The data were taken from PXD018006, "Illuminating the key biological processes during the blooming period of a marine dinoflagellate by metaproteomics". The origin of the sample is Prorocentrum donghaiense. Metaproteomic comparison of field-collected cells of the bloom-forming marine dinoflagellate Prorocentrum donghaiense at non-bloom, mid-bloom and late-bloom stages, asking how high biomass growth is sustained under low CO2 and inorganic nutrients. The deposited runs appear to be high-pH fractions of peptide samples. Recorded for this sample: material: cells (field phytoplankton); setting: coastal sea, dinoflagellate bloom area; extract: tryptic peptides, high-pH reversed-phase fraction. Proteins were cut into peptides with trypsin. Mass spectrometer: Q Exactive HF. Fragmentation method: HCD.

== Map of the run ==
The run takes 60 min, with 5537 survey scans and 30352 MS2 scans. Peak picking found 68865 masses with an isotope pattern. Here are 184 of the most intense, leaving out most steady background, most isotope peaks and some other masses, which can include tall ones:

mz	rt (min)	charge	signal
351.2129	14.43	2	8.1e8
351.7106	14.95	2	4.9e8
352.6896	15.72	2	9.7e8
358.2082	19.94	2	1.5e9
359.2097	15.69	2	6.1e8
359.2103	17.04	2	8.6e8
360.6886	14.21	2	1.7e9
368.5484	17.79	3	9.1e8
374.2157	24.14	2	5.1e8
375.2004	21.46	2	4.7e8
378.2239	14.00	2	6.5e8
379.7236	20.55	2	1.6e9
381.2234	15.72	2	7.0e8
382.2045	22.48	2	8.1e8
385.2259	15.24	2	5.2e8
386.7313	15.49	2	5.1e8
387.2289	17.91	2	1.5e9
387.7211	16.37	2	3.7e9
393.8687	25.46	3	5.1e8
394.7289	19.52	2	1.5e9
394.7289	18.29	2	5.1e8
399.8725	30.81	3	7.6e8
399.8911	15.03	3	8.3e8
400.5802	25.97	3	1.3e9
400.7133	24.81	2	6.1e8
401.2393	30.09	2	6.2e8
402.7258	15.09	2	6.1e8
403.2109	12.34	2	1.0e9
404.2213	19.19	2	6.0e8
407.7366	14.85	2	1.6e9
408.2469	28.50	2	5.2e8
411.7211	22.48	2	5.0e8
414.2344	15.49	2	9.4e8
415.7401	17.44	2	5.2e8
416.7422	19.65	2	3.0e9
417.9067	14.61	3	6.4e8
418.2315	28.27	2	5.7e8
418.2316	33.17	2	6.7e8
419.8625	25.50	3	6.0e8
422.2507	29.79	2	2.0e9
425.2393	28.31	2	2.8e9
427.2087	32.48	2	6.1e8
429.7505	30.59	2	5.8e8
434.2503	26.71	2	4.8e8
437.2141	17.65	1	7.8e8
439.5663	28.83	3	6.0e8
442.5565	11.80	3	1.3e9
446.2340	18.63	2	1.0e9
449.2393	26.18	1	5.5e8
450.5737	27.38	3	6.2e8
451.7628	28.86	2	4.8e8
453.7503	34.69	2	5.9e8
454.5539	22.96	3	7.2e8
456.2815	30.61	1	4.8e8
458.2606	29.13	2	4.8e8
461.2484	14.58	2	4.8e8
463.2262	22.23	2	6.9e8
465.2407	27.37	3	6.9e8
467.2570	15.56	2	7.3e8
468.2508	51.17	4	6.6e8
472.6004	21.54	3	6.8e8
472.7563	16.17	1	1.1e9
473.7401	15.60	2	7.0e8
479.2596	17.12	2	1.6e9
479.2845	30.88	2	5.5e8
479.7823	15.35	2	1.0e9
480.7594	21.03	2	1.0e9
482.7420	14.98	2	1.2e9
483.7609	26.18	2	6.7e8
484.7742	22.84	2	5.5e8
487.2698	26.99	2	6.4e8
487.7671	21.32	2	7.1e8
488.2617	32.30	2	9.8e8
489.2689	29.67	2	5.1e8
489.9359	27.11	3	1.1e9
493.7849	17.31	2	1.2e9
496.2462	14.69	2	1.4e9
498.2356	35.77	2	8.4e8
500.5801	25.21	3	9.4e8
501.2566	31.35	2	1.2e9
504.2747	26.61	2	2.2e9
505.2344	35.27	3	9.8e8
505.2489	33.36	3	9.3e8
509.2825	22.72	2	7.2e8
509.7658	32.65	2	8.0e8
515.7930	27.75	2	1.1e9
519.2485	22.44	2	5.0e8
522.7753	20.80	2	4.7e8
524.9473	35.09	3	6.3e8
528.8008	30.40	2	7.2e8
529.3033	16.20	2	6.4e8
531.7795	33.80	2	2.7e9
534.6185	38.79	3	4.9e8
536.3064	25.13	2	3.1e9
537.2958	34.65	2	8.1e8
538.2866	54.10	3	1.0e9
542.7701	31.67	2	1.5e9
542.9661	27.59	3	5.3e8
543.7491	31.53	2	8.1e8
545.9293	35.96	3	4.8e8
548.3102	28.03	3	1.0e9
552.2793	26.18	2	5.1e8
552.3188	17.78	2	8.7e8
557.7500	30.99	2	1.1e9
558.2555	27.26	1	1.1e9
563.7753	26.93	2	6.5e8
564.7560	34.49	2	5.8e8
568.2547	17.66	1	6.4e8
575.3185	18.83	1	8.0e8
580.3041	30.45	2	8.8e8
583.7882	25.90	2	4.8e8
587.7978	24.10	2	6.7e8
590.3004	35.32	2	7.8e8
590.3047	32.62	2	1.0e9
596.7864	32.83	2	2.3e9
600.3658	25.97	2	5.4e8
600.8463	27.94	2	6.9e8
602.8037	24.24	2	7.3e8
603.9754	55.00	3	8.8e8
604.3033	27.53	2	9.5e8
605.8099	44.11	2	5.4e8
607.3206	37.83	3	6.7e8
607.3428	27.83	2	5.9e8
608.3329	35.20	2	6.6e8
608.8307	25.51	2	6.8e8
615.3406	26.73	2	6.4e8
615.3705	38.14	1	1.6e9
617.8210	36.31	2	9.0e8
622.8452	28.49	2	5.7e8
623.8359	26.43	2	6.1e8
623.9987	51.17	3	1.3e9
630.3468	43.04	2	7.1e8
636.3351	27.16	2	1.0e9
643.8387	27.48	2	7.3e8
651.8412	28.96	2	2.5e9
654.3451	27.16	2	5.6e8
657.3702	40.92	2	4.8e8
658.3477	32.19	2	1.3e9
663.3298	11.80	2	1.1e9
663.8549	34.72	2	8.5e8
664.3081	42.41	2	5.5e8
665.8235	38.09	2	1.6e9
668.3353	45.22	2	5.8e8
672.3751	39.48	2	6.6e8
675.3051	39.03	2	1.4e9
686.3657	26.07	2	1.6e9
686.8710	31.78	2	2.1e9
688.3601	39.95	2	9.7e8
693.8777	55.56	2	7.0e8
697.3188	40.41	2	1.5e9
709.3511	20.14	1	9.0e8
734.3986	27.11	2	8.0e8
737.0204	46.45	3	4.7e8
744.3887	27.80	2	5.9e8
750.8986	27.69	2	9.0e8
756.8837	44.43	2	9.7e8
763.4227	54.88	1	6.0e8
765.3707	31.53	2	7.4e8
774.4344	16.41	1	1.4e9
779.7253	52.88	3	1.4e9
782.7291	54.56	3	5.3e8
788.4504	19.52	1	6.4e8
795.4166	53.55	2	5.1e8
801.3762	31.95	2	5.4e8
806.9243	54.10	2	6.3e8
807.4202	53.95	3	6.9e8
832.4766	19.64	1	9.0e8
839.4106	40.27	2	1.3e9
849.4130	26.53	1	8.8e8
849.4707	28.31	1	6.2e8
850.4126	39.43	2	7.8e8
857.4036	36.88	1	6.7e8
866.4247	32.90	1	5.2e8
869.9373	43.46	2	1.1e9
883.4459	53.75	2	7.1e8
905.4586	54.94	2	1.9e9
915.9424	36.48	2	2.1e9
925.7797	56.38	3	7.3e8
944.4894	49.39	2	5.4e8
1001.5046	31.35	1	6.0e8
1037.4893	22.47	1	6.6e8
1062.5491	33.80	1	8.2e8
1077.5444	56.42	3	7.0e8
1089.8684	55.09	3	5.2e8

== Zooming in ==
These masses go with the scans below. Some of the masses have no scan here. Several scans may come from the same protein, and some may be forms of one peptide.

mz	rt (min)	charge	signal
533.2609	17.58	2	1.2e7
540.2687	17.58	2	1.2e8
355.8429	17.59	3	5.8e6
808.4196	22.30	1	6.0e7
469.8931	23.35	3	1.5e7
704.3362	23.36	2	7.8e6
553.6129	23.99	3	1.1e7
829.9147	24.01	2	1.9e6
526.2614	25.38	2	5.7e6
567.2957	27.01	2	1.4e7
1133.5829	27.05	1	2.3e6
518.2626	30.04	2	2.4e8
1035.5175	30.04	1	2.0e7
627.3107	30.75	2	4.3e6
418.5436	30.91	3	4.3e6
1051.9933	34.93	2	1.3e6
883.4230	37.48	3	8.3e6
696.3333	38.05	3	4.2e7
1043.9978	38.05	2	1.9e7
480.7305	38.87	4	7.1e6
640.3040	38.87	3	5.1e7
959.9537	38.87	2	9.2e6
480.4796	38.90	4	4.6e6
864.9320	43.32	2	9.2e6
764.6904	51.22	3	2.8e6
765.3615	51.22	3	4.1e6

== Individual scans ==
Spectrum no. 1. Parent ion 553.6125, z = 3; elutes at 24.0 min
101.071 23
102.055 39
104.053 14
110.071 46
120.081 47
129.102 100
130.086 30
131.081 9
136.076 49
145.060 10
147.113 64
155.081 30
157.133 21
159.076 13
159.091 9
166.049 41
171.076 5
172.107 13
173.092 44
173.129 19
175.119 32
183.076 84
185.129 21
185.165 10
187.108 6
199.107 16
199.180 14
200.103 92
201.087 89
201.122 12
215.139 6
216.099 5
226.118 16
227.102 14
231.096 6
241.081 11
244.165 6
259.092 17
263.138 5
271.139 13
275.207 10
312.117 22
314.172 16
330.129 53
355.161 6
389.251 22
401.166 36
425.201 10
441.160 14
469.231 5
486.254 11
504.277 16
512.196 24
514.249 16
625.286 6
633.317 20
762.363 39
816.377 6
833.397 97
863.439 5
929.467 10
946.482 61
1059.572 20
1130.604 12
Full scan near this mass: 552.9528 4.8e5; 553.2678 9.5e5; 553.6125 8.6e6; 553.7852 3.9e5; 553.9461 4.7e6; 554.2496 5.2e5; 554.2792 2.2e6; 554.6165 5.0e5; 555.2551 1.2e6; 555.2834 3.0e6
Putative IDs:
1. AQGE(me)EALLAEEDNKK | uncertain, 40%
2. AQGEE(me)ALLAEEDNKK | uncertain, 40%
Annotation (best match):
m/z 101.071: imm. Q
m/z 102.055: imm. E
m/z 129.102: y1-H2O
m/z 130.086: y1-NH3
m/z 147.113: y1
m/z 172.107: a2
m/z 183.076: b2-NH3
m/z 200.103: b2
m/z 275.207: y2
m/z 312.117: int GE(me)E-H2O
m/z 314.172: int EAL
m/z 330.129: int GE(me)E
m/z 389.251: y3
m/z 401.166: int GE(me)EA
m/z 504.277: y4
m/z 512.196: b5-NH3
m/z 633.317: y5
m/z 762.363: y6
m/z 816.377: y7-NH3
m/z 833.397: y7
m/z 946.482: y8
m/z 1059.572: y9
m/z 1130.604: y10

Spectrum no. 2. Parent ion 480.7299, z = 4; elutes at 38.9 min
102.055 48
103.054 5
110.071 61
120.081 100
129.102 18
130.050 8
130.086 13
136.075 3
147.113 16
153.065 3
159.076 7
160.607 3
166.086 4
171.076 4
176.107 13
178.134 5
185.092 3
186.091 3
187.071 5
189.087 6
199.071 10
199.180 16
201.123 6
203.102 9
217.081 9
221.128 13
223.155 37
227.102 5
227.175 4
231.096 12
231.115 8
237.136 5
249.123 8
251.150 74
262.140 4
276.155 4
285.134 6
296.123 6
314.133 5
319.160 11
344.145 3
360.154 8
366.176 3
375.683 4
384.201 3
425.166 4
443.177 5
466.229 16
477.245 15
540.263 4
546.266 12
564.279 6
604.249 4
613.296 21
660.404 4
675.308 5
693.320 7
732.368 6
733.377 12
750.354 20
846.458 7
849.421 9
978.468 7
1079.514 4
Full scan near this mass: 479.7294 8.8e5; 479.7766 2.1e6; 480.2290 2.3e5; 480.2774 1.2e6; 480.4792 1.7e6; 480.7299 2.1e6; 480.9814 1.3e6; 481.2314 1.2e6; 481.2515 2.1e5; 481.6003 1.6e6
Putative IDs:
1. HLPESEFTEVHFFGDK at M+1 | secure, 99%
Annotation:
m/z 102.055: imm. E
m/z 110.071: imm. H
m/z 120.081: imm. F
m/z 129.102: y1-H2O
m/z 130.086: y1-NH3
m/z 147.113: y1
m/z 189.087: int ES-CO
m/z 199.071: int ES-H2O
m/z 203.102: int TE-CO
m/z 217.081: int ES
m/z 221.128: int FT-CO
m/z 223.155: a2
m/z 227.102: int PE
m/z 231.096: int TE
m/z 231.115: int FT-H2O
m/z 237.136: int VH
m/z 249.123: int FT
m/z 251.150: b2
m/z 262.140: y2
m/z 285.134: int HF
m/z 296.123: int PES-H2O
m/z 314.133: int PES
m/z 319.160: y3
m/z 366.176: int EVH
m/z 375.683: y6 2+
m/z 384.201: int VHF
m/z 443.177: int PESE
m/z 466.229: y4
m/z 477.245: b4
m/z 540.263: y9 2+
m/z 546.266: b5-H2O
m/z 564.279: b5
m/z 613.296: y5
m/z 675.308: b6-H2O
m/z 693.320: b6
m/z 750.354: y6
m/z 849.421: y7
m/z 978.468: y8
m/z 1079.514: y9

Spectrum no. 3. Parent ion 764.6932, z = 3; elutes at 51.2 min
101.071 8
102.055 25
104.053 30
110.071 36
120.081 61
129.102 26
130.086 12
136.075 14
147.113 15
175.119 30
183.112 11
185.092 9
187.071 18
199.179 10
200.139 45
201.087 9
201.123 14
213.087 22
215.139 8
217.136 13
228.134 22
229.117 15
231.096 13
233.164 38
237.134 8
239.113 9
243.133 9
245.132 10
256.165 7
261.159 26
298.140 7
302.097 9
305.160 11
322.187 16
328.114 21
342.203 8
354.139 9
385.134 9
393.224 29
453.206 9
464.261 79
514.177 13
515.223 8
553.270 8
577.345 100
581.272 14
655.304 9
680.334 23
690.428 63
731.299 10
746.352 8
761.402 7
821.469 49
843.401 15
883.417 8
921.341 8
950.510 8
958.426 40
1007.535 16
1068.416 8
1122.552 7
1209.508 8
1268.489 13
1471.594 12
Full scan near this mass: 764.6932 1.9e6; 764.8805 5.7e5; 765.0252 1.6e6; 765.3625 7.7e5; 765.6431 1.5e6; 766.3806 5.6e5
Putative IDs:
1. NLSEHVYDPDDGEMLLAAFR | secure, 99%
Annotation:
m/z 102.055: imm. E
m/z 104.053: imm. M
m/z 110.071: imm. H
m/z 120.081: imm. F
m/z 136.075: imm. Y
m/z 175.119: y1
m/z 183.112: int LS-H2O
m/z 185.092: int DP-CO
m/z 187.071: int GE
m/z 200.139: a2
m/z 201.123: int LS
m/z 213.087: int DP
m/z 217.136: int ML-CO
m/z 228.134: b2
m/z 237.134: int HV
m/z 245.132: int ML
m/z 256.165: int LAA
m/z 298.140: b3-NH3
m/z 302.097: int DGE
m/z 305.160: y2-NH3
m/z 322.187: y2
m/z 328.114: int DPD
m/z 354.139: int SEH
m/z 385.134: int PDDG
m/z 393.224: y3
m/z 453.206: int SEHV
m/z 464.261: y4
m/z 514.177: int PDDGE
m/z 515.223: int HVYD
m/z 553.270: y10-NH3 2+
m/z 577.345: y5
m/z 581.272: b5
m/z 680.334: b6
m/z 690.428: y6
m/z 821.469: y7
m/z 843.401: b7
m/z 950.510: y8
m/z 958.426: b8
m/z 1007.535: y9
m/z 1122.552: y10
m/z 1471.594: b13

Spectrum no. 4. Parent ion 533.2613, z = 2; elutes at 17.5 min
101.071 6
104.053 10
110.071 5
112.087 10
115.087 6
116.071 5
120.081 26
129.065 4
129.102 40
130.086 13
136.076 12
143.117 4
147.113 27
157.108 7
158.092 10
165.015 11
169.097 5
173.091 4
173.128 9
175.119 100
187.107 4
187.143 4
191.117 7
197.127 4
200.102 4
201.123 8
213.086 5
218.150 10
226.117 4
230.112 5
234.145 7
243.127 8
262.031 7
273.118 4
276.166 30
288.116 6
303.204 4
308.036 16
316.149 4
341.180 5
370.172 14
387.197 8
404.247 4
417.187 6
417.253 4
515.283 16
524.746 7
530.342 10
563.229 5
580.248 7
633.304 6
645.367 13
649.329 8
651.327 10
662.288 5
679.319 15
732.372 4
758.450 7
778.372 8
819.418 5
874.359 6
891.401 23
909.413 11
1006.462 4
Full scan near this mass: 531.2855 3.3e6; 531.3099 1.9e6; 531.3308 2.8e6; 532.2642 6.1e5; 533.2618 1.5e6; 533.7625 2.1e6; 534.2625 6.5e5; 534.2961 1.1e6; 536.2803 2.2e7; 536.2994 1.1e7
Putative IDs:
1. RMEYVPDR | probable, 95%
Annotation:
m/z 104.053: imm. M
m/z 112.087: imm. R-NH3
m/z 136.076: imm. Y
m/z 157.108: y1-H2O
m/z 158.092: y1-NH3
m/z 175.119: y1
m/z 273.118: y2-NH3
m/z 370.172: y3-NH3
m/z 387.197: y3
m/z 417.187: b3
m/z 524.746: parent-NH3 2+
m/z 563.229: b4-NH3
m/z 580.248: b4
m/z 649.329: y5
m/z 651.327: a5
m/z 679.319: b5
m/z 778.372: y6
m/z 891.401: b7
m/z 909.413: y7

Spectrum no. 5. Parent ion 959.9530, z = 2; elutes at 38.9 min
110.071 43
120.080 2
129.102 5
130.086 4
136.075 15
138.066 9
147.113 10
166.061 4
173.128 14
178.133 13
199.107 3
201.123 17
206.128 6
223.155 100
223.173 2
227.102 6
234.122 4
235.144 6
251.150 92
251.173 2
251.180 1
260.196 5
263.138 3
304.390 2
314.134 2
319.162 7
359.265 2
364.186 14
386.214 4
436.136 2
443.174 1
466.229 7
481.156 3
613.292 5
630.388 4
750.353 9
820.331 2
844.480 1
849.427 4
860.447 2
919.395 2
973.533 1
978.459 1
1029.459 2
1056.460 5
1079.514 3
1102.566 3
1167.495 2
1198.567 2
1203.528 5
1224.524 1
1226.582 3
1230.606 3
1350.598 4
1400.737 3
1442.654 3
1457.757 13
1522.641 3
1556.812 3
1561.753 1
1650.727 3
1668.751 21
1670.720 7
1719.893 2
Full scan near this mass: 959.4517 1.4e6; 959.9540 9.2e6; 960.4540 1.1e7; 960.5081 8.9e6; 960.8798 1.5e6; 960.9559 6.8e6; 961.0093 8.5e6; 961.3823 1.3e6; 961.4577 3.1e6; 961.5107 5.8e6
Putative IDs:
1. HLPESEFTEVHFFGDK | secure, 99%
Annotation:
m/z 110.071: imm. H
m/z 120.080: imm. F
m/z 129.102: y1-H2O
m/z 130.086: y1-NH3
m/z 147.113: y1
m/z 199.107: int PE-CO
m/z 223.155: a2
m/z 227.102: int PE
m/z 251.150: b2
m/z 314.134: int PES
m/z 319.162: y3
m/z 443.174: int PESE
m/z 466.229: y4
m/z 613.292: y5
m/z 750.353: y6
m/z 849.427: y7
m/z 978.459: y8
m/z 1079.514: y9
m/z 1226.582: y10
m/z 1442.654: y12
m/z 1650.727: y14-H2O
m/z 1668.751: y14

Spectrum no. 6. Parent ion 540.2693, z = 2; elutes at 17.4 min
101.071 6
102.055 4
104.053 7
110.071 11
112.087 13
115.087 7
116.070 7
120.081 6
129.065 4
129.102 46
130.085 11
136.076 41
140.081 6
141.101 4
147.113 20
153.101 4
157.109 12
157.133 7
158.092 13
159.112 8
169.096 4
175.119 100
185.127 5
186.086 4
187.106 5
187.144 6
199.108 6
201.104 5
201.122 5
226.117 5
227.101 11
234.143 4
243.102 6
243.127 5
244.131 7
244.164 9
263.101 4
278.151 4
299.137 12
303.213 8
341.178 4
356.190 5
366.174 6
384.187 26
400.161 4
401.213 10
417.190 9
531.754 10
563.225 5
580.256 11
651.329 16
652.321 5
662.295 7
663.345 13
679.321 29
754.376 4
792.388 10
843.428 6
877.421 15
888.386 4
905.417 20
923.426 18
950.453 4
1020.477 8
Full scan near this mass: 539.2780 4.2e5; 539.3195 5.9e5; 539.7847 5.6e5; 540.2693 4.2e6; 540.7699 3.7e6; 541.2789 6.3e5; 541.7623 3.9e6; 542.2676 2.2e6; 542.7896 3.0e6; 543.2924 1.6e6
Putative IDs: unknown

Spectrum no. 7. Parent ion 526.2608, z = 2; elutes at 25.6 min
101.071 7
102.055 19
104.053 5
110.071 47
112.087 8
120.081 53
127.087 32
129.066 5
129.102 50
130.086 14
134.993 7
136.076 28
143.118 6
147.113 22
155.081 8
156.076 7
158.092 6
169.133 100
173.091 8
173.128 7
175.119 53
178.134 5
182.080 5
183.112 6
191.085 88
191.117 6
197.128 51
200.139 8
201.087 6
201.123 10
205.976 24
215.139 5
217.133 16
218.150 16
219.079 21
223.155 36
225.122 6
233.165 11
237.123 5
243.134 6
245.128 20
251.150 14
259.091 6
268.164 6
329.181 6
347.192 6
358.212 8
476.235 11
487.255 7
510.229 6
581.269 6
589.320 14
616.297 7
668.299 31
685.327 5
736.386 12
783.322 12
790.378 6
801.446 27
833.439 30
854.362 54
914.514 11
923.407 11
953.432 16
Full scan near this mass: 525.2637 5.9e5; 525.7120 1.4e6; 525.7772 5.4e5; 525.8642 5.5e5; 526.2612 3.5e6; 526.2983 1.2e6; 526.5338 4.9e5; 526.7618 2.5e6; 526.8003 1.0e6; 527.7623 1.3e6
Putative IDs:
1. M(ox)APFIEEAK | secure, 99%
Annotation:
m/z 102.055: imm. E
m/z 104.053: imm. M
m/z 120.081: imm. F
m/z 129.102: y1-H2O
m/z 130.086: y1-NH3
m/z 147.113: y1
m/z 155.081: b2-CH4SO
m/z 191.085: a2
m/z 200.139: y2-H2O
m/z 201.123: y2-NH3
m/z 218.150: y2
m/z 219.079: b2
m/z 329.181: y3-H2O
m/z 347.192: y3
m/z 358.212: int PFI
m/z 476.235: y4
m/z 487.255: int PFIE
m/z 589.320: y5
m/z 616.297: int PFIEE
m/z 736.386: y6
m/z 833.439: y7

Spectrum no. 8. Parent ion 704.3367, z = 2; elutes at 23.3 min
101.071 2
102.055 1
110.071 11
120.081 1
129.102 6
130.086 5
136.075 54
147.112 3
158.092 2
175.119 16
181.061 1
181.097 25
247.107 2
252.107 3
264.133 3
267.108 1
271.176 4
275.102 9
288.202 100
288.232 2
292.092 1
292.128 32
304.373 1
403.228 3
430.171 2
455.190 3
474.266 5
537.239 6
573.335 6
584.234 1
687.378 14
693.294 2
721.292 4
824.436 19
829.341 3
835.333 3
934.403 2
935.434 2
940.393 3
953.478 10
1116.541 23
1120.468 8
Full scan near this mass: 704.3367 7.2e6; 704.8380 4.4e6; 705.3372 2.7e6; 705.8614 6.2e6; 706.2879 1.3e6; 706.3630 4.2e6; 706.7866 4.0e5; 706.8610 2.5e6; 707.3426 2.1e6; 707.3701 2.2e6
Putative IDs:
1. YQYEHNVADLR | secure, 99%
Annotation:
m/z 101.071: imm. Q
m/z 102.055: imm. E
m/z 110.071: imm. H
m/z 136.075: imm. Y
m/z 158.092: y1-NH3
m/z 175.119: y1
m/z 252.107: int HN
m/z 264.133: a2
m/z 267.108: int EH
m/z 271.176: y2-NH3
m/z 275.102: b2-NH3
m/z 288.202: y2
m/z 292.128: b2
m/z 403.228: y3
m/z 430.171: int YEH
m/z 455.190: b3
m/z 474.266: y4
m/z 573.335: y5
m/z 584.234: b4
m/z 687.378: y6
m/z 693.294: a5
m/z 721.292: b5
m/z 824.436: y7
m/z 835.333: b6
m/z 934.403: b7
m/z 953.478: y8
m/z 1116.541: y9
m/z 1120.468: b9

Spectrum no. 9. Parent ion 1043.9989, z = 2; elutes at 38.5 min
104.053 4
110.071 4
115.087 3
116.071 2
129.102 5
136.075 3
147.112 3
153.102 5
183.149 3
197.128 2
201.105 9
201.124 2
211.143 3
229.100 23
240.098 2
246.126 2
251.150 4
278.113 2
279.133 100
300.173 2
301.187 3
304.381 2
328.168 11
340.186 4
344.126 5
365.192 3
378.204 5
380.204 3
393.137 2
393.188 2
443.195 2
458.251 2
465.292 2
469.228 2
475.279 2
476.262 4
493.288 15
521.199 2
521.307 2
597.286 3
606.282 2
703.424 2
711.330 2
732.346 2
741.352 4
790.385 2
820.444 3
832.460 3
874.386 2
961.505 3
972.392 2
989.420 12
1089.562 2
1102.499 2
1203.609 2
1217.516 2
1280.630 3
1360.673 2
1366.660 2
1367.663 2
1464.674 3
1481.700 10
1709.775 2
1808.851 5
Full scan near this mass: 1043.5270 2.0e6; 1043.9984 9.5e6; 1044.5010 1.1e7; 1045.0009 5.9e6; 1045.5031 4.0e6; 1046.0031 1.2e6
Putative IDs:
1. KNHLPLEEQNYDPMVPY | secure, 99%
Annotation:
m/z 104.053: imm. M
m/z 110.071: imm. H
m/z 136.075: imm. Y
m/z 183.149: int LP-CO
m/z 197.128: int VP
m/z 201.105: int PM-CO
m/z 211.143: int LP
m/z 229.100: int PM
m/z 251.150: int HL
m/z 278.113: int NY
m/z 279.133: y2
m/z 328.168: int PMV
m/z 340.186: int PLE
m/z 344.126: int DPM
m/z 365.192: int NHL
m/z 378.204: y3
m/z 380.204: b3
m/z 393.137: int NYD
m/z 443.195: int DPMV
m/z 465.292: a4
m/z 469.228: int PLEE
m/z 475.279: b4-H2O
m/z 476.262: b4-NH3
m/z 493.288: b4
m/z 521.199: int QNYD
m/z 597.286: int PLEEQ
m/z 703.424: b6
m/z 711.330: int PLEEQN
m/z 732.346: b12-H2O 2+
m/z 741.352: b12 2+
m/z 832.460: b7
m/z 961.505: b8
m/z 1089.562: b9
m/z 1203.609: b10
m/z 1366.660: b11
m/z 1367.663: b11 13C
m/z 1464.674: b12-NH3
m/z 1481.700: b12
m/z 1709.775: b14
m/z 1808.851: b15

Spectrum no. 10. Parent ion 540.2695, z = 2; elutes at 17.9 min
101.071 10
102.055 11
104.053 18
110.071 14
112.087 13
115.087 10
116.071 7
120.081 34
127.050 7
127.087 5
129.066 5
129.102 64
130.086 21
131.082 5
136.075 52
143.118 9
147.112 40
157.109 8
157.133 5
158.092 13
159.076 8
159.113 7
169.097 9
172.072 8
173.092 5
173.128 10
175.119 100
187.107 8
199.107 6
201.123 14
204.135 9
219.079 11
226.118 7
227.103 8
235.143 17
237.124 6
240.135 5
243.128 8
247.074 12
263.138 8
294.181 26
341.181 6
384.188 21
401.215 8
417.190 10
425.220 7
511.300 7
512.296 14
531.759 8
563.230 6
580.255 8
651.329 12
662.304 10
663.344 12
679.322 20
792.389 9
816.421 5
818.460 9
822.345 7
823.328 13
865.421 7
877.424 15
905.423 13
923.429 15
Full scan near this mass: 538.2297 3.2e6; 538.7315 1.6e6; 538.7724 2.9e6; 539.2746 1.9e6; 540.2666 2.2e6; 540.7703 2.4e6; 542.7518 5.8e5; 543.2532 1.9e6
Putative IDs: none found

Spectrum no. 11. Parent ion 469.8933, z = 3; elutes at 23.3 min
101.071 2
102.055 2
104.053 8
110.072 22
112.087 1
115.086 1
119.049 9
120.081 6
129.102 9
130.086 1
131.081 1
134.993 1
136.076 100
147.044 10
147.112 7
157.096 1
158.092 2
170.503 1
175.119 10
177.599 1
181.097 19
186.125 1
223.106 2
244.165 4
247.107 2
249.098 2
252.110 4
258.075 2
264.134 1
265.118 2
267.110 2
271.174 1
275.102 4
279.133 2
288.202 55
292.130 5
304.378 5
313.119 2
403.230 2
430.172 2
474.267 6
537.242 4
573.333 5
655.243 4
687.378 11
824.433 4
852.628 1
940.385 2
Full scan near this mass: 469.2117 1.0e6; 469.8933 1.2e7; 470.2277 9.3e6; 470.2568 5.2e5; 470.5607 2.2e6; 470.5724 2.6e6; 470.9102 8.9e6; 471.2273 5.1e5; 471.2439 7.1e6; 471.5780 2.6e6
The same neutral mass as scan 8, at another charge and at about the same time. Recurring here: that scan's b2, y1, y2, y3, y4, y5, y6 and y7.
Putative IDs:
1. YQYEHNVADLR | secure, 99%
Annotation:
m/z 101.071: imm. Q
m/z 102.055: imm. E
m/z 110.072: imm. H
m/z 112.087: imm. R-NH3
m/z 136.076: imm. Y
m/z 158.092: y1-NH3
m/z 175.119: y1
m/z 249.098: int EH-H2O
m/z 252.110: int HN
m/z 264.134: a2
m/z 267.110: int EH
m/z 271.174: y2-NH3
m/z 275.102: b2-NH3
m/z 288.202: y2
m/z 292.130: b2
m/z 403.230: y3
m/z 430.172: int YEH
m/z 474.267: y4
m/z 573.333: y5
m/z 687.378: y6
m/z 824.433: y7

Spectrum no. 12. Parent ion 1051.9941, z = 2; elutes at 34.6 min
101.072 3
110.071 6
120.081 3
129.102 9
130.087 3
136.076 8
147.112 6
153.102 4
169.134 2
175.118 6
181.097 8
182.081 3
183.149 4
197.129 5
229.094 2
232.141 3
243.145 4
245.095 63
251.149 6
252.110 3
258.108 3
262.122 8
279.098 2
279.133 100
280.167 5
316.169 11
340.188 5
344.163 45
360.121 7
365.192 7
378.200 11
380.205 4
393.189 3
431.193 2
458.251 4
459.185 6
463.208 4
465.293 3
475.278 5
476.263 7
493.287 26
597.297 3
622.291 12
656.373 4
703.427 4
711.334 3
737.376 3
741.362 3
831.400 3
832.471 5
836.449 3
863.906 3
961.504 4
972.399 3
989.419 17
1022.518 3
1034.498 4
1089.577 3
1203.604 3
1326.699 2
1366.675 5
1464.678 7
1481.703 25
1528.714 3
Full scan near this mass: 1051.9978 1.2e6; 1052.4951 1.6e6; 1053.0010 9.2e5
Against scan 9, this peptide measures about 15.99 Da heavier. Recurring here: that scan's b8, b9, b10, b11, b12, b12 2+, y2 and y3.
Putative IDs:
1. KNHLPLEEQNYDPM(ox)VPY | probable, 95%
Annotation:
m/z 101.072: imm. Q
m/z 110.071: imm. H
m/z 136.076: imm. Y
m/z 169.134: int VP-CO
m/z 182.081: y1
m/z 197.129: int VP
m/z 243.145: b2
m/z 245.095: int PM(ox)
m/z 251.149: int HL
m/z 252.110: int NH
m/z 258.108: int EQ
m/z 279.098: int YD
m/z 279.133: y2
m/z 340.188: int PLE
m/z 344.163: int PM(ox)V
m/z 360.121: int DPM(ox)
m/z 365.192: int NHL
m/z 378.200: y3
m/z 380.205: b3
m/z 465.293: a4
m/z 475.278: b4-H2O
m/z 476.263: b4-NH3
m/z 493.287: b4
m/z 622.291: y5
m/z 703.427: b6
m/z 711.334: int PLEEQN
m/z 741.362: b12 2+
m/z 832.471: b7
m/z 961.504: b8
m/z 1089.577: b9
m/z 1203.604: b10
m/z 1366.675: b11
m/z 1464.678: b12-NH3
m/z 1481.703: b12

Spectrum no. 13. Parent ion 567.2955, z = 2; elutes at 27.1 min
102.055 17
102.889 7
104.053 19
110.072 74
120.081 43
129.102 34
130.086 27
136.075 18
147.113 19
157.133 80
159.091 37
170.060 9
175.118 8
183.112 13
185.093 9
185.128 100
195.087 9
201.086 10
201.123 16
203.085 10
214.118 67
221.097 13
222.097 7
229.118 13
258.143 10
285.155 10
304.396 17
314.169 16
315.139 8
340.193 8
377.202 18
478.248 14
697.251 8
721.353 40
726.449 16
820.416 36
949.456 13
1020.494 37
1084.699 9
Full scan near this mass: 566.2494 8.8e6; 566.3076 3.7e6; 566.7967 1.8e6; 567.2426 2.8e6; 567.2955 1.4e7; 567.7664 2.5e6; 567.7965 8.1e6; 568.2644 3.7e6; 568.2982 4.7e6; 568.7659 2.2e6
Putative IDs:
1. IAEVGWTTEK | secure, 99%
Annotation:
m/z 102.055: imm. E
m/z 129.102: y1-H2O
m/z 130.086: y1-NH3
m/z 147.113: y1
m/z 157.133: a2
m/z 159.091: imm. W
m/z 185.128: b2
m/z 201.086: int AE
m/z 201.123: int EV-CO
m/z 229.118: int EV
m/z 258.143: y2-H2O
m/z 314.169: b3
m/z 377.202: y3
m/z 478.248: y4
m/z 721.353: y6
m/z 820.416: y7
m/z 949.456: y8
m/z 1020.494: y9

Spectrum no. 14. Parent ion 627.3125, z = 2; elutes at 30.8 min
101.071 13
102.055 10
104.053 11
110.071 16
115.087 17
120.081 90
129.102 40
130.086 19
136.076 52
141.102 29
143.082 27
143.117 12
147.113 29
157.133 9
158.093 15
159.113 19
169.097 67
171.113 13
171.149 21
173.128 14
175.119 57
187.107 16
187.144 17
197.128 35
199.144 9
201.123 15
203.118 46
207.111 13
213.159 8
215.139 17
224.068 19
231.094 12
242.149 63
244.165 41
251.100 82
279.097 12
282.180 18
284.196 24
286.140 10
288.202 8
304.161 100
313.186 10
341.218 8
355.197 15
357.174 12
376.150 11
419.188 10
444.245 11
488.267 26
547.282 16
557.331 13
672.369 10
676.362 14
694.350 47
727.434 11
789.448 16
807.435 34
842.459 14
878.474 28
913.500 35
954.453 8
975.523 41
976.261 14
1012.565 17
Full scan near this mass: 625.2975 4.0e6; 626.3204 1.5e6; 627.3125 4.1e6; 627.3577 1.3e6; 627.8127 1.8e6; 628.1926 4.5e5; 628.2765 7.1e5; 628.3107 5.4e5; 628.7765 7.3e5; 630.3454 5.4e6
Putative IDs:
1. DYPAIFKDER | secure, 99%
Annotation:
m/z 102.055: imm. E
m/z 120.081: imm. F
m/z 136.076: imm. Y
m/z 158.093: y1-NH3
m/z 175.119: y1
m/z 251.100: a2
m/z 279.097: b2
m/z 282.180: int PAI
m/z 304.161: y2
m/z 376.150: b3
m/z 419.188: y3
m/z 488.267: y8 2+
m/z 547.282: y4
m/z 672.369: int PAIFKD
m/z 694.350: y5
m/z 807.435: y6
m/z 878.474: y7
m/z 975.523: y8

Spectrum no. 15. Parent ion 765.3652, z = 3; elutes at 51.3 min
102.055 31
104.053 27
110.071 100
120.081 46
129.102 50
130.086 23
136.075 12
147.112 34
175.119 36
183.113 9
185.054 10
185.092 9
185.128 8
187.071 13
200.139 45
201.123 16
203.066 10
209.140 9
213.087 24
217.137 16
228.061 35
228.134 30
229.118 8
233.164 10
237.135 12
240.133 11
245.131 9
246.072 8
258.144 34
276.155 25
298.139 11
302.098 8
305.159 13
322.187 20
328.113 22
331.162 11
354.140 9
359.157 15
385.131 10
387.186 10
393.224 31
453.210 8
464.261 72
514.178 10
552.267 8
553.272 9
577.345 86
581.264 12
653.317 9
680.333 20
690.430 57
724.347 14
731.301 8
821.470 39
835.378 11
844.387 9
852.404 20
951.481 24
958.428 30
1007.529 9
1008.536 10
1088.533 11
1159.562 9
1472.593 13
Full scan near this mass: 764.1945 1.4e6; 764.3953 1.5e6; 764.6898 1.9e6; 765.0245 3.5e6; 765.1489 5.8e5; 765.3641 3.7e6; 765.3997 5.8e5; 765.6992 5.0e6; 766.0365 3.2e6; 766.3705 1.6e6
Putative IDs:
1. NLSEHVYDPDDGEMLLAAFR at M+2 | secure, 99%
Annotation:
m/z 102.055: imm. E
m/z 104.053: imm. M
m/z 110.071: imm. H
m/z 120.081: imm. F
m/z 136.075: imm. Y
m/z 175.119: y1
m/z 183.113: int LS-H2O
m/z 185.092: int DP-CO
m/z 185.128: int LA
m/z 187.071: int GE
m/z 200.139: a2
m/z 201.123: int LS
m/z 209.140: int HV-CO
m/z 213.087: int DP
m/z 217.137: int ML-CO
m/z 228.134: b2
m/z 237.135: int HV
m/z 245.131: int ML
m/z 298.139: b3-NH3
m/z 302.098: int DGE
m/z 305.159: y2-NH3
m/z 322.187: y2
m/z 328.113: int DPD
m/z 354.140: int SEH
m/z 393.224: y3
m/z 453.210: int SEHV
m/z 464.261: y4
m/z 514.178: int PDDGE
m/z 553.272: y10-NH3 2+
m/z 577.345: y5
m/z 581.264: b5
m/z 680.333: b6
m/z 690.430: y6
m/z 821.470: y7
m/z 958.428: b8
m/z 1007.529: y9
m/z 1008.536: y9 13C

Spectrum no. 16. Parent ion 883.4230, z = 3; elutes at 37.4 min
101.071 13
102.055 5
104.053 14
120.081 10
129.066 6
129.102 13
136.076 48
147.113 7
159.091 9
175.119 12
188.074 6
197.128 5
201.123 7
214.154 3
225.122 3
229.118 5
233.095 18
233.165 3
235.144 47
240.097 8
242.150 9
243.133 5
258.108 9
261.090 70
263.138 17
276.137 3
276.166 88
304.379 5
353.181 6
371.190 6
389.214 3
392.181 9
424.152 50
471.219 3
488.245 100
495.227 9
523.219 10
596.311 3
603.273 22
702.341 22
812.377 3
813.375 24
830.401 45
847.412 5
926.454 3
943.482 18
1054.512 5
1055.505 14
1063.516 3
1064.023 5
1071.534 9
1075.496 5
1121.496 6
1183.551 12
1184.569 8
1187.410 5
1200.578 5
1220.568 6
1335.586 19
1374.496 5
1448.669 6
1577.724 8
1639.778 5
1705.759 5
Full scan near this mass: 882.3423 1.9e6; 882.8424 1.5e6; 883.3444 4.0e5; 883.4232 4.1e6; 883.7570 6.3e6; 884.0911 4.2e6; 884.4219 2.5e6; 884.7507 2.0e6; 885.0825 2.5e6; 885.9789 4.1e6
Putative IDs: not identified

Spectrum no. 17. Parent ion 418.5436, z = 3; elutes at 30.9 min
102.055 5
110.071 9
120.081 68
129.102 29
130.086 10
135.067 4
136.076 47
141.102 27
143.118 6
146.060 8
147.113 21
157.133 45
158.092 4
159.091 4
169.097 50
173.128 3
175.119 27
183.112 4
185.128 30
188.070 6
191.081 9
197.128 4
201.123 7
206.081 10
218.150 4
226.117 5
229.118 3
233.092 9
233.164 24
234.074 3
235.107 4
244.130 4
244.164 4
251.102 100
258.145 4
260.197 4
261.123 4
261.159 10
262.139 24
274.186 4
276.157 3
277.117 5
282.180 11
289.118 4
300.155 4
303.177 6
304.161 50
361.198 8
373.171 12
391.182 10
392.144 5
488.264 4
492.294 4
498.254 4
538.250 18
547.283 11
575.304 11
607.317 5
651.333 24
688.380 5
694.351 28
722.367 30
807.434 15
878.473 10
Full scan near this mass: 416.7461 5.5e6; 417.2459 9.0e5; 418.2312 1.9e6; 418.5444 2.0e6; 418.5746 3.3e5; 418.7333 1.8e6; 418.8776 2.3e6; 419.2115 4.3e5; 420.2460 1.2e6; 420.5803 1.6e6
Same neutral mass as scan 14, in a different charge state and at about the same time. Shared peaks include that scan's y1, y2, y4, y5, y6, y7 and y8 2+.
Putative IDs:
1. DYPAIFKDER | secure, 99%
Annotation:
m/z 102.055: imm. E
m/z 120.081: imm. F
m/z 136.076: imm. Y
m/z 158.092: y1-NH3
m/z 175.119: y1
m/z 251.102: a2
m/z 282.180: int PAI
m/z 304.161: y2
m/z 373.171: int KDE
m/z 488.264: y8 2+
m/z 547.283: y4
m/z 694.351: y5
m/z 807.434: y6
m/z 878.473: y7

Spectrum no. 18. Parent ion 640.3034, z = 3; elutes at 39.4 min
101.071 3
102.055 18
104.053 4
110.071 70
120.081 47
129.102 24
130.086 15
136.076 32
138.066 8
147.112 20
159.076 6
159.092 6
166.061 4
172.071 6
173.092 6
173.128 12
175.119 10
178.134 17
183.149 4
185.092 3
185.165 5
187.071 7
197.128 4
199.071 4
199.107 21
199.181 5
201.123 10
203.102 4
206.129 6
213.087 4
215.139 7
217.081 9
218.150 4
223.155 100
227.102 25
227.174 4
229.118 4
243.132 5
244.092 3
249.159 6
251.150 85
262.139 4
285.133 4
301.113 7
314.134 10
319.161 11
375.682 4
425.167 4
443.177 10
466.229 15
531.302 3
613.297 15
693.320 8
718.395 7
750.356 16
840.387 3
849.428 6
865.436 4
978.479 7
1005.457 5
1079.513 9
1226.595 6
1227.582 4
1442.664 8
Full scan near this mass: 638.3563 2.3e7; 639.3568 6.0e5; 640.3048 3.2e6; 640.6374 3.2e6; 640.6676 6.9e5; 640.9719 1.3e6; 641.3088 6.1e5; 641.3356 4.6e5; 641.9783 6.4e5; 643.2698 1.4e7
Same neutral mass as scan 5, in a different charge state. Shared peaks include that scan's y1, y3, y4, y5, y6, y7, y9 and y12.
Putative IDs:
1. HLPESEFTEVHFFGDK | secure, 99%
Annotation:
m/z 102.055: imm. E
m/z 110.071: imm. H
m/z 120.081: imm. F
m/z 129.102: y1-H2O
m/z 130.086: y1-NH3
m/z 147.112: y1
m/z 199.071: int ES-H2O
m/z 199.107: int PE-CO
m/z 201.123: int EV-CO
m/z 217.081: int ES
m/z 223.155: a2
m/z 227.102: int PE
m/z 229.118: int EV
m/z 251.150: b2
m/z 262.139: y2
m/z 285.133: int HF
m/z 314.134: int PES
m/z 319.161: y3
m/z 375.682: y6 2+
m/z 443.177: int PESE
m/z 466.229: y4
m/z 613.297: y5
m/z 693.320: b6
m/z 750.356: y6
m/z 840.387: b7
m/z 849.428: y7
m/z 1079.513: y9
m/z 1442.664: y12

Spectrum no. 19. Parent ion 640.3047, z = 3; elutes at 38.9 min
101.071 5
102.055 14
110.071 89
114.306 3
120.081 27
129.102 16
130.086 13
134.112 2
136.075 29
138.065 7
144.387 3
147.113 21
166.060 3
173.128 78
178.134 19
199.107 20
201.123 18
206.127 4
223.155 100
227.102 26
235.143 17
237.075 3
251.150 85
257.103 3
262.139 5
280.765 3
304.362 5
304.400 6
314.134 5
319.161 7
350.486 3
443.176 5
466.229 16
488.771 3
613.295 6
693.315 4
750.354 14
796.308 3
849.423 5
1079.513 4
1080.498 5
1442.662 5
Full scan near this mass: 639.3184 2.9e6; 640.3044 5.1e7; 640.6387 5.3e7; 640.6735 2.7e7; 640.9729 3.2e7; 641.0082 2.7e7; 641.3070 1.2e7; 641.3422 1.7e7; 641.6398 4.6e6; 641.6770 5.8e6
Same neutral mass as scan 5, in a different charge state and at about the same time. Shared peaks include that scan's y1, y3, y4, y5, y6, y7, y9 and y12.
Putative IDs:
1. HLPESEFTEVHFFGDK | secure, 99%
Annotation:
m/z 102.055: imm. E
m/z 110.071: imm. H
m/z 120.081: imm. F
m/z 129.102: y1-H2O
m/z 130.086: y1-NH3
m/z 147.113: y1
m/z 199.107: int PE-CO
m/z 223.155: a2
m/z 227.102: int PE
m/z 251.150: b2
m/z 262.139: y2
m/z 314.134: int PES
m/z 319.161: y3
m/z 443.176: int PESE
m/z 466.229: y4
m/z 613.295: y5
m/z 693.315: b6
m/z 750.354: y6
m/z 849.423: y7
m/z 1079.513: y9
m/z 1442.662: y12

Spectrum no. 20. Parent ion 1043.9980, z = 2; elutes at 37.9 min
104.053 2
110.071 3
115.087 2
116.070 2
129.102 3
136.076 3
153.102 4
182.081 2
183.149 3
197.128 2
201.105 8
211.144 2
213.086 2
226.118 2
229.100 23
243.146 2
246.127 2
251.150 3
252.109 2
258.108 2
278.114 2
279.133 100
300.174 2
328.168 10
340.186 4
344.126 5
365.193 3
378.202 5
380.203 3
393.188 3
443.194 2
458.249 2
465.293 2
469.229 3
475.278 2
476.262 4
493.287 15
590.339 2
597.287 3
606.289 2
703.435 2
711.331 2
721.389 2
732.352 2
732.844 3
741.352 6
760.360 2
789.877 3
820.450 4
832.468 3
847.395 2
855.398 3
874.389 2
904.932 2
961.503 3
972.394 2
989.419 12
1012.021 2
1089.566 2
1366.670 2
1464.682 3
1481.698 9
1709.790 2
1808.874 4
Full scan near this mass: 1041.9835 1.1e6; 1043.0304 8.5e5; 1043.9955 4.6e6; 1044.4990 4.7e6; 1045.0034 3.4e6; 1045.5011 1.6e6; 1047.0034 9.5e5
The same precursor as scan 9. Shared peaks include scan 9's b9, b11, b12, b12 2+, b14, b15, y2 and y3.
Putative IDs:
1. KNHLPLEEQNYDPMVPY | secure, 99%
Annotation:
m/z 104.053: imm. M
m/z 110.071: imm. H
m/z 136.076: imm. Y
m/z 182.081: y1
m/z 183.149: int LP-CO
m/z 197.128: int VP
m/z 201.105: int PM-CO
m/z 211.144: int LP
m/z 213.086: int DP
m/z 226.118: b2-NH3
m/z 229.100: int PM
m/z 243.146: b2
m/z 251.150: int HL
m/z 252.109: int NH
m/z 258.108: int EQ
m/z 278.114: int NY
m/z 279.133: y2
m/z 328.168: int PMV
m/z 340.186: int PLE
m/z 344.126: int DPM
m/z 365.193: int NHL
m/z 378.202: y3
m/z 380.203: b3
m/z 443.194: int DPMV
m/z 465.293: a4
m/z 469.229: int PLEE
m/z 475.278: b4-H2O
m/z 476.262: b4-NH3
m/z 493.287: b4
m/z 590.339: b5
m/z 597.287: int PLEEQ
m/z 606.289: y5
m/z 711.331: int PLEEQN
m/z 732.352: b12-H2O 2+
m/z 732.844: b12-NH3 2+
m/z 741.352: b12 2+
m/z 789.877: b13 2+
m/z 832.468: b7
m/z 855.398: b14 2+
m/z 904.932: b15 2+
m/z 961.503: b8
m/z 1089.566: b9
m/z 1366.670: b11
m/z 1464.682: b12-NH3
m/z 1481.698: b12
m/z 1709.790: b14
m/z 1808.874: b15

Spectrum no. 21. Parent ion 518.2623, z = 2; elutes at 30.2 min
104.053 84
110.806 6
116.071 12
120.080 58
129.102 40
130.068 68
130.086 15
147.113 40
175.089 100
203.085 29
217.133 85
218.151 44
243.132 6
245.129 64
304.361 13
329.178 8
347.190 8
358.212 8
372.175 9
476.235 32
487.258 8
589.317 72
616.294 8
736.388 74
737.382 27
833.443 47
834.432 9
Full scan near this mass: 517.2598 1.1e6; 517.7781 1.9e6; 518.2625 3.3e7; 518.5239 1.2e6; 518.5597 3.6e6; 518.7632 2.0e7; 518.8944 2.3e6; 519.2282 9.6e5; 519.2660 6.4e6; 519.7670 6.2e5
Relative to scan 7, this peptide measures about 16.00 Da lighter. The peaks in common include scan 7's y1, y2, y3, y4, y5, y6 and y7. Moved by the same mass: that scan's b2 to 203.085.
Putative IDs:
1. MAPFIEEAK | secure, 99%
Annotation:
m/z 104.053: imm. M
m/z 120.080: imm. F
m/z 129.102: y1-H2O
m/z 130.086: y1-NH3
m/z 147.113: y1
m/z 175.089: a2
m/z 203.085: b2
m/z 217.133: int PF-CO
m/z 218.151: y2
m/z 243.132: int IE
m/z 245.129: int PF
m/z 329.178: y3-H2O
m/z 347.190: y3
m/z 358.212: int PFI
m/z 372.175: int IEE
m/z 476.235: y4
m/z 487.258: int PFIE
m/z 589.317: y5
m/z 616.294: int PFIEE
m/z 736.388: y6
m/z 833.443: y7

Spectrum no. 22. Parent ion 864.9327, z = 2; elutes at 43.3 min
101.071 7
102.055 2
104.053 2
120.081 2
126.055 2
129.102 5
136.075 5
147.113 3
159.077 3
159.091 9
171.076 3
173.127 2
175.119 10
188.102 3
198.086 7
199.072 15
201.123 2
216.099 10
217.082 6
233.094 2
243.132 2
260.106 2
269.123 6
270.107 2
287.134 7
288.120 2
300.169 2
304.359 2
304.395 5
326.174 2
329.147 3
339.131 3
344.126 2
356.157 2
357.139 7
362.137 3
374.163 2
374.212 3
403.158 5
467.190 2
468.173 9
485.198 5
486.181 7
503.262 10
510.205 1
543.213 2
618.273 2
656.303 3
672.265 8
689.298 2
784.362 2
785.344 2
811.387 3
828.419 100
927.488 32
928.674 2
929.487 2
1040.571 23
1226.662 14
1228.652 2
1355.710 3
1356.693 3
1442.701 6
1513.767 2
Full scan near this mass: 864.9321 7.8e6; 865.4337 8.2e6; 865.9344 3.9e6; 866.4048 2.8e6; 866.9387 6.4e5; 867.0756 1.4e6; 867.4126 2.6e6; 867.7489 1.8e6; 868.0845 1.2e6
Putative IDs:
1. QSASEWLVPLDEQAR | secure, 99%
Annotation:
m/z 101.071: a1
m/z 102.055: imm. E
m/z 159.077: int SA
m/z 159.091: imm. W
m/z 175.119: y1
m/z 188.102: a2
m/z 198.086: b2-H2O
m/z 199.072: b2-NH3
m/z 216.099: b2
m/z 217.082: int SE
m/z 269.123: b3-H2O
m/z 270.107: b3-NH3
m/z 287.134: b3
m/z 288.120: int ASE
m/z 300.169: int WL
m/z 329.147: int EQA
m/z 356.157: b4-H2O
m/z 357.139: b4-NH3
m/z 374.163: b4
m/z 374.212: y3
m/z 403.158: int SEW
m/z 485.198: b5-H2O
m/z 486.181: b5-NH3
m/z 503.262: y4
m/z 618.273: y5
m/z 672.265: b6-NH3
m/z 689.298: b6
m/z 784.362: b7-H2O
m/z 785.344: b7-NH3
m/z 811.387: y7-NH3
m/z 828.419: y7
m/z 927.488: y8
m/z 1040.571: y9
m/z 1226.662: y10
m/z 1355.710: y11
m/z 1442.701: y12
m/z 1513.767: y13

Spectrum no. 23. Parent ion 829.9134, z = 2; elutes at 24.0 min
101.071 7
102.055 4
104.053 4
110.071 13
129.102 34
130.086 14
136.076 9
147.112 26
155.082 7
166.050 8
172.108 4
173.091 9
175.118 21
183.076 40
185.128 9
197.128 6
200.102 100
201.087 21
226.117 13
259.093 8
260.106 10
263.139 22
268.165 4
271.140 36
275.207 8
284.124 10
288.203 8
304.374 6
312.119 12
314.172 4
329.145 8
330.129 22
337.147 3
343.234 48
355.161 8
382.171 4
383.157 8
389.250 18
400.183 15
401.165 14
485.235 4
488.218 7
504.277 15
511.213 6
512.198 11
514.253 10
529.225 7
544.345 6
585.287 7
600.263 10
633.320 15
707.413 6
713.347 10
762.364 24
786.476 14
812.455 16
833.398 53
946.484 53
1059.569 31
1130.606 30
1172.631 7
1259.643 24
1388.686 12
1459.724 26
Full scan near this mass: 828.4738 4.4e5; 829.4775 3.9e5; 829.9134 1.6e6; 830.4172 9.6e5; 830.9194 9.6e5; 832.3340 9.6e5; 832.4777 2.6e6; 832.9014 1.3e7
Putative IDs: unassigned

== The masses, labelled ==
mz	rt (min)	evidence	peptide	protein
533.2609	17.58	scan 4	RMEYVPDR	40S ribosomal protein S17 (A0ABN9UD53)
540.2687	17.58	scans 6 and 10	unlabelled	-
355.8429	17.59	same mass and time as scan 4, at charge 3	RMEYVPDR	40S ribosomal protein S17 (A0ABN9UD53)
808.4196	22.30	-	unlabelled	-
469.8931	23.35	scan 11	YQYEHNVADLR	Ubiquinol-cytochrome c reductase complex 14 kDa protein (A0ABN9SM30)
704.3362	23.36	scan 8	YQYEHNVADLR	Ubiquinol-cytochrome c reductase complex 14 kDa protein (A0ABN9SM30)
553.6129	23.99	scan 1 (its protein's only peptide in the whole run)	AQGE(me)EALLAEEDNKK (site uncertain)	Uncharacterized protein (A0ABN9S3H3) (rests on one peptide)
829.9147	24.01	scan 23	unlabelled	-
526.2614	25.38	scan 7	M(ox)APFIEEAK	Ubiquinol-cytochrome c reductase complex 14 kDa protein (A0ABN9SM30)
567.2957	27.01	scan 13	IAEVGWTTEK	Pyruvate phosphate dikinase AMP/ATP-binding domain-containing protein (A0ABN9TKT4)
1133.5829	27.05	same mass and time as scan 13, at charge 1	IAEVGWTTEK	Pyruvate phosphate dikinase AMP/ATP-binding domain-containing protein (A0ABN9TKT4)
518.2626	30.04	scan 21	MAPFIEEAK	Ubiquinol-cytochrome c reductase complex 14 kDa protein (A0ABN9SM30)
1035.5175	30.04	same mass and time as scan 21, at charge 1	MAPFIEEAK	Ubiquinol-cytochrome c reductase complex 14 kDa protein (A0ABN9SM30)
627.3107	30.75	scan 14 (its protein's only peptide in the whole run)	DYPAIFKDER	methionine synthase (A0ABN9TKH3) (rests on one peptide)
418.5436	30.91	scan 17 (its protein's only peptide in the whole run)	DYPAIFKDER	methionine synthase (A0ABN9TKH3) (rests on one peptide)
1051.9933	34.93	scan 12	KNHLPLEEQNYDPM(ox)VPY	Ubiquinol-cytochrome c reductase complex 14 kDa protein (A0ABN9SM30)
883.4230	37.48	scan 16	unlabelled	-
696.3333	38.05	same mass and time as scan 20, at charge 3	KNHLPLEEQNYDPMVPY	Ubiquinol-cytochrome c reductase complex 14 kDa protein (A0ABN9SM30)
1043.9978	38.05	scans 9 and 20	KNHLPLEEQNYDPMVPY	Ubiquinol-cytochrome c reductase complex 14 kDa protein (A0ABN9SM30)
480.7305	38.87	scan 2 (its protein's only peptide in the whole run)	HLPESEFTEVHFFGDK at M+1	Phosphomannomutase (A0ABN9Y8Q8) (rests on one peptide)
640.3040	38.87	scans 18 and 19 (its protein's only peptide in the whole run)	HLPESEFTEVHFFGDK	Phosphomannomutase (A0ABN9Y8Q8) (rests on one peptide)
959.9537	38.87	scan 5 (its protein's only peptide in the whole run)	HLPESEFTEVHFFGDK	Phosphomannomutase (A0ABN9Y8Q8) (rests on one peptide)
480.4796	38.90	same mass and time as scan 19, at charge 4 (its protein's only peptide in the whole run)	HLPESEFTEVHFFGDK	Phosphomannomutase (A0ABN9Y8Q8) (rests on one peptide)
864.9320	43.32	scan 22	QSASEWLVPLDEQAR	Pyruvate phosphate dikinase AMP/ATP-binding domain-containing protein (A0ABN9TKT4)
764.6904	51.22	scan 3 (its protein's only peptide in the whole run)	NLSEHVYDPDDGEMLLAAFR	EF-hand domain-containing protein (A0ABN9Y771) (rests on one peptide)
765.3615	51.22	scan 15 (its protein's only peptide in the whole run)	NLSEHVYDPDDGEMLLAAFR at M+2	EF-hand domain-containing protein (A0ABN9Y771) (rests on one peptide)

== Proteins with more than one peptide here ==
- Scans 7, 8, 9, 11, 12, 20 and 21: 3 peptides of Ubiquinol-cytochrome c reductase complex 14 kDa protein (PCOR1329_LOCUS30699, A0ABN9SM30, Prorocentrum cordatum). These scans cover residues 66-76 and 122-147 of its 186 residues.
- Scans 13 and 22: 2 peptides of Pyruvate phosphate dikinase AMP/ATP-binding domain-containing protein (PCOR1329_LOCUS40041, A0ABN9TKT4, Prorocentrum cordatum). These scans cover residues 61-75 and 1558-1567 of its 1595 residues.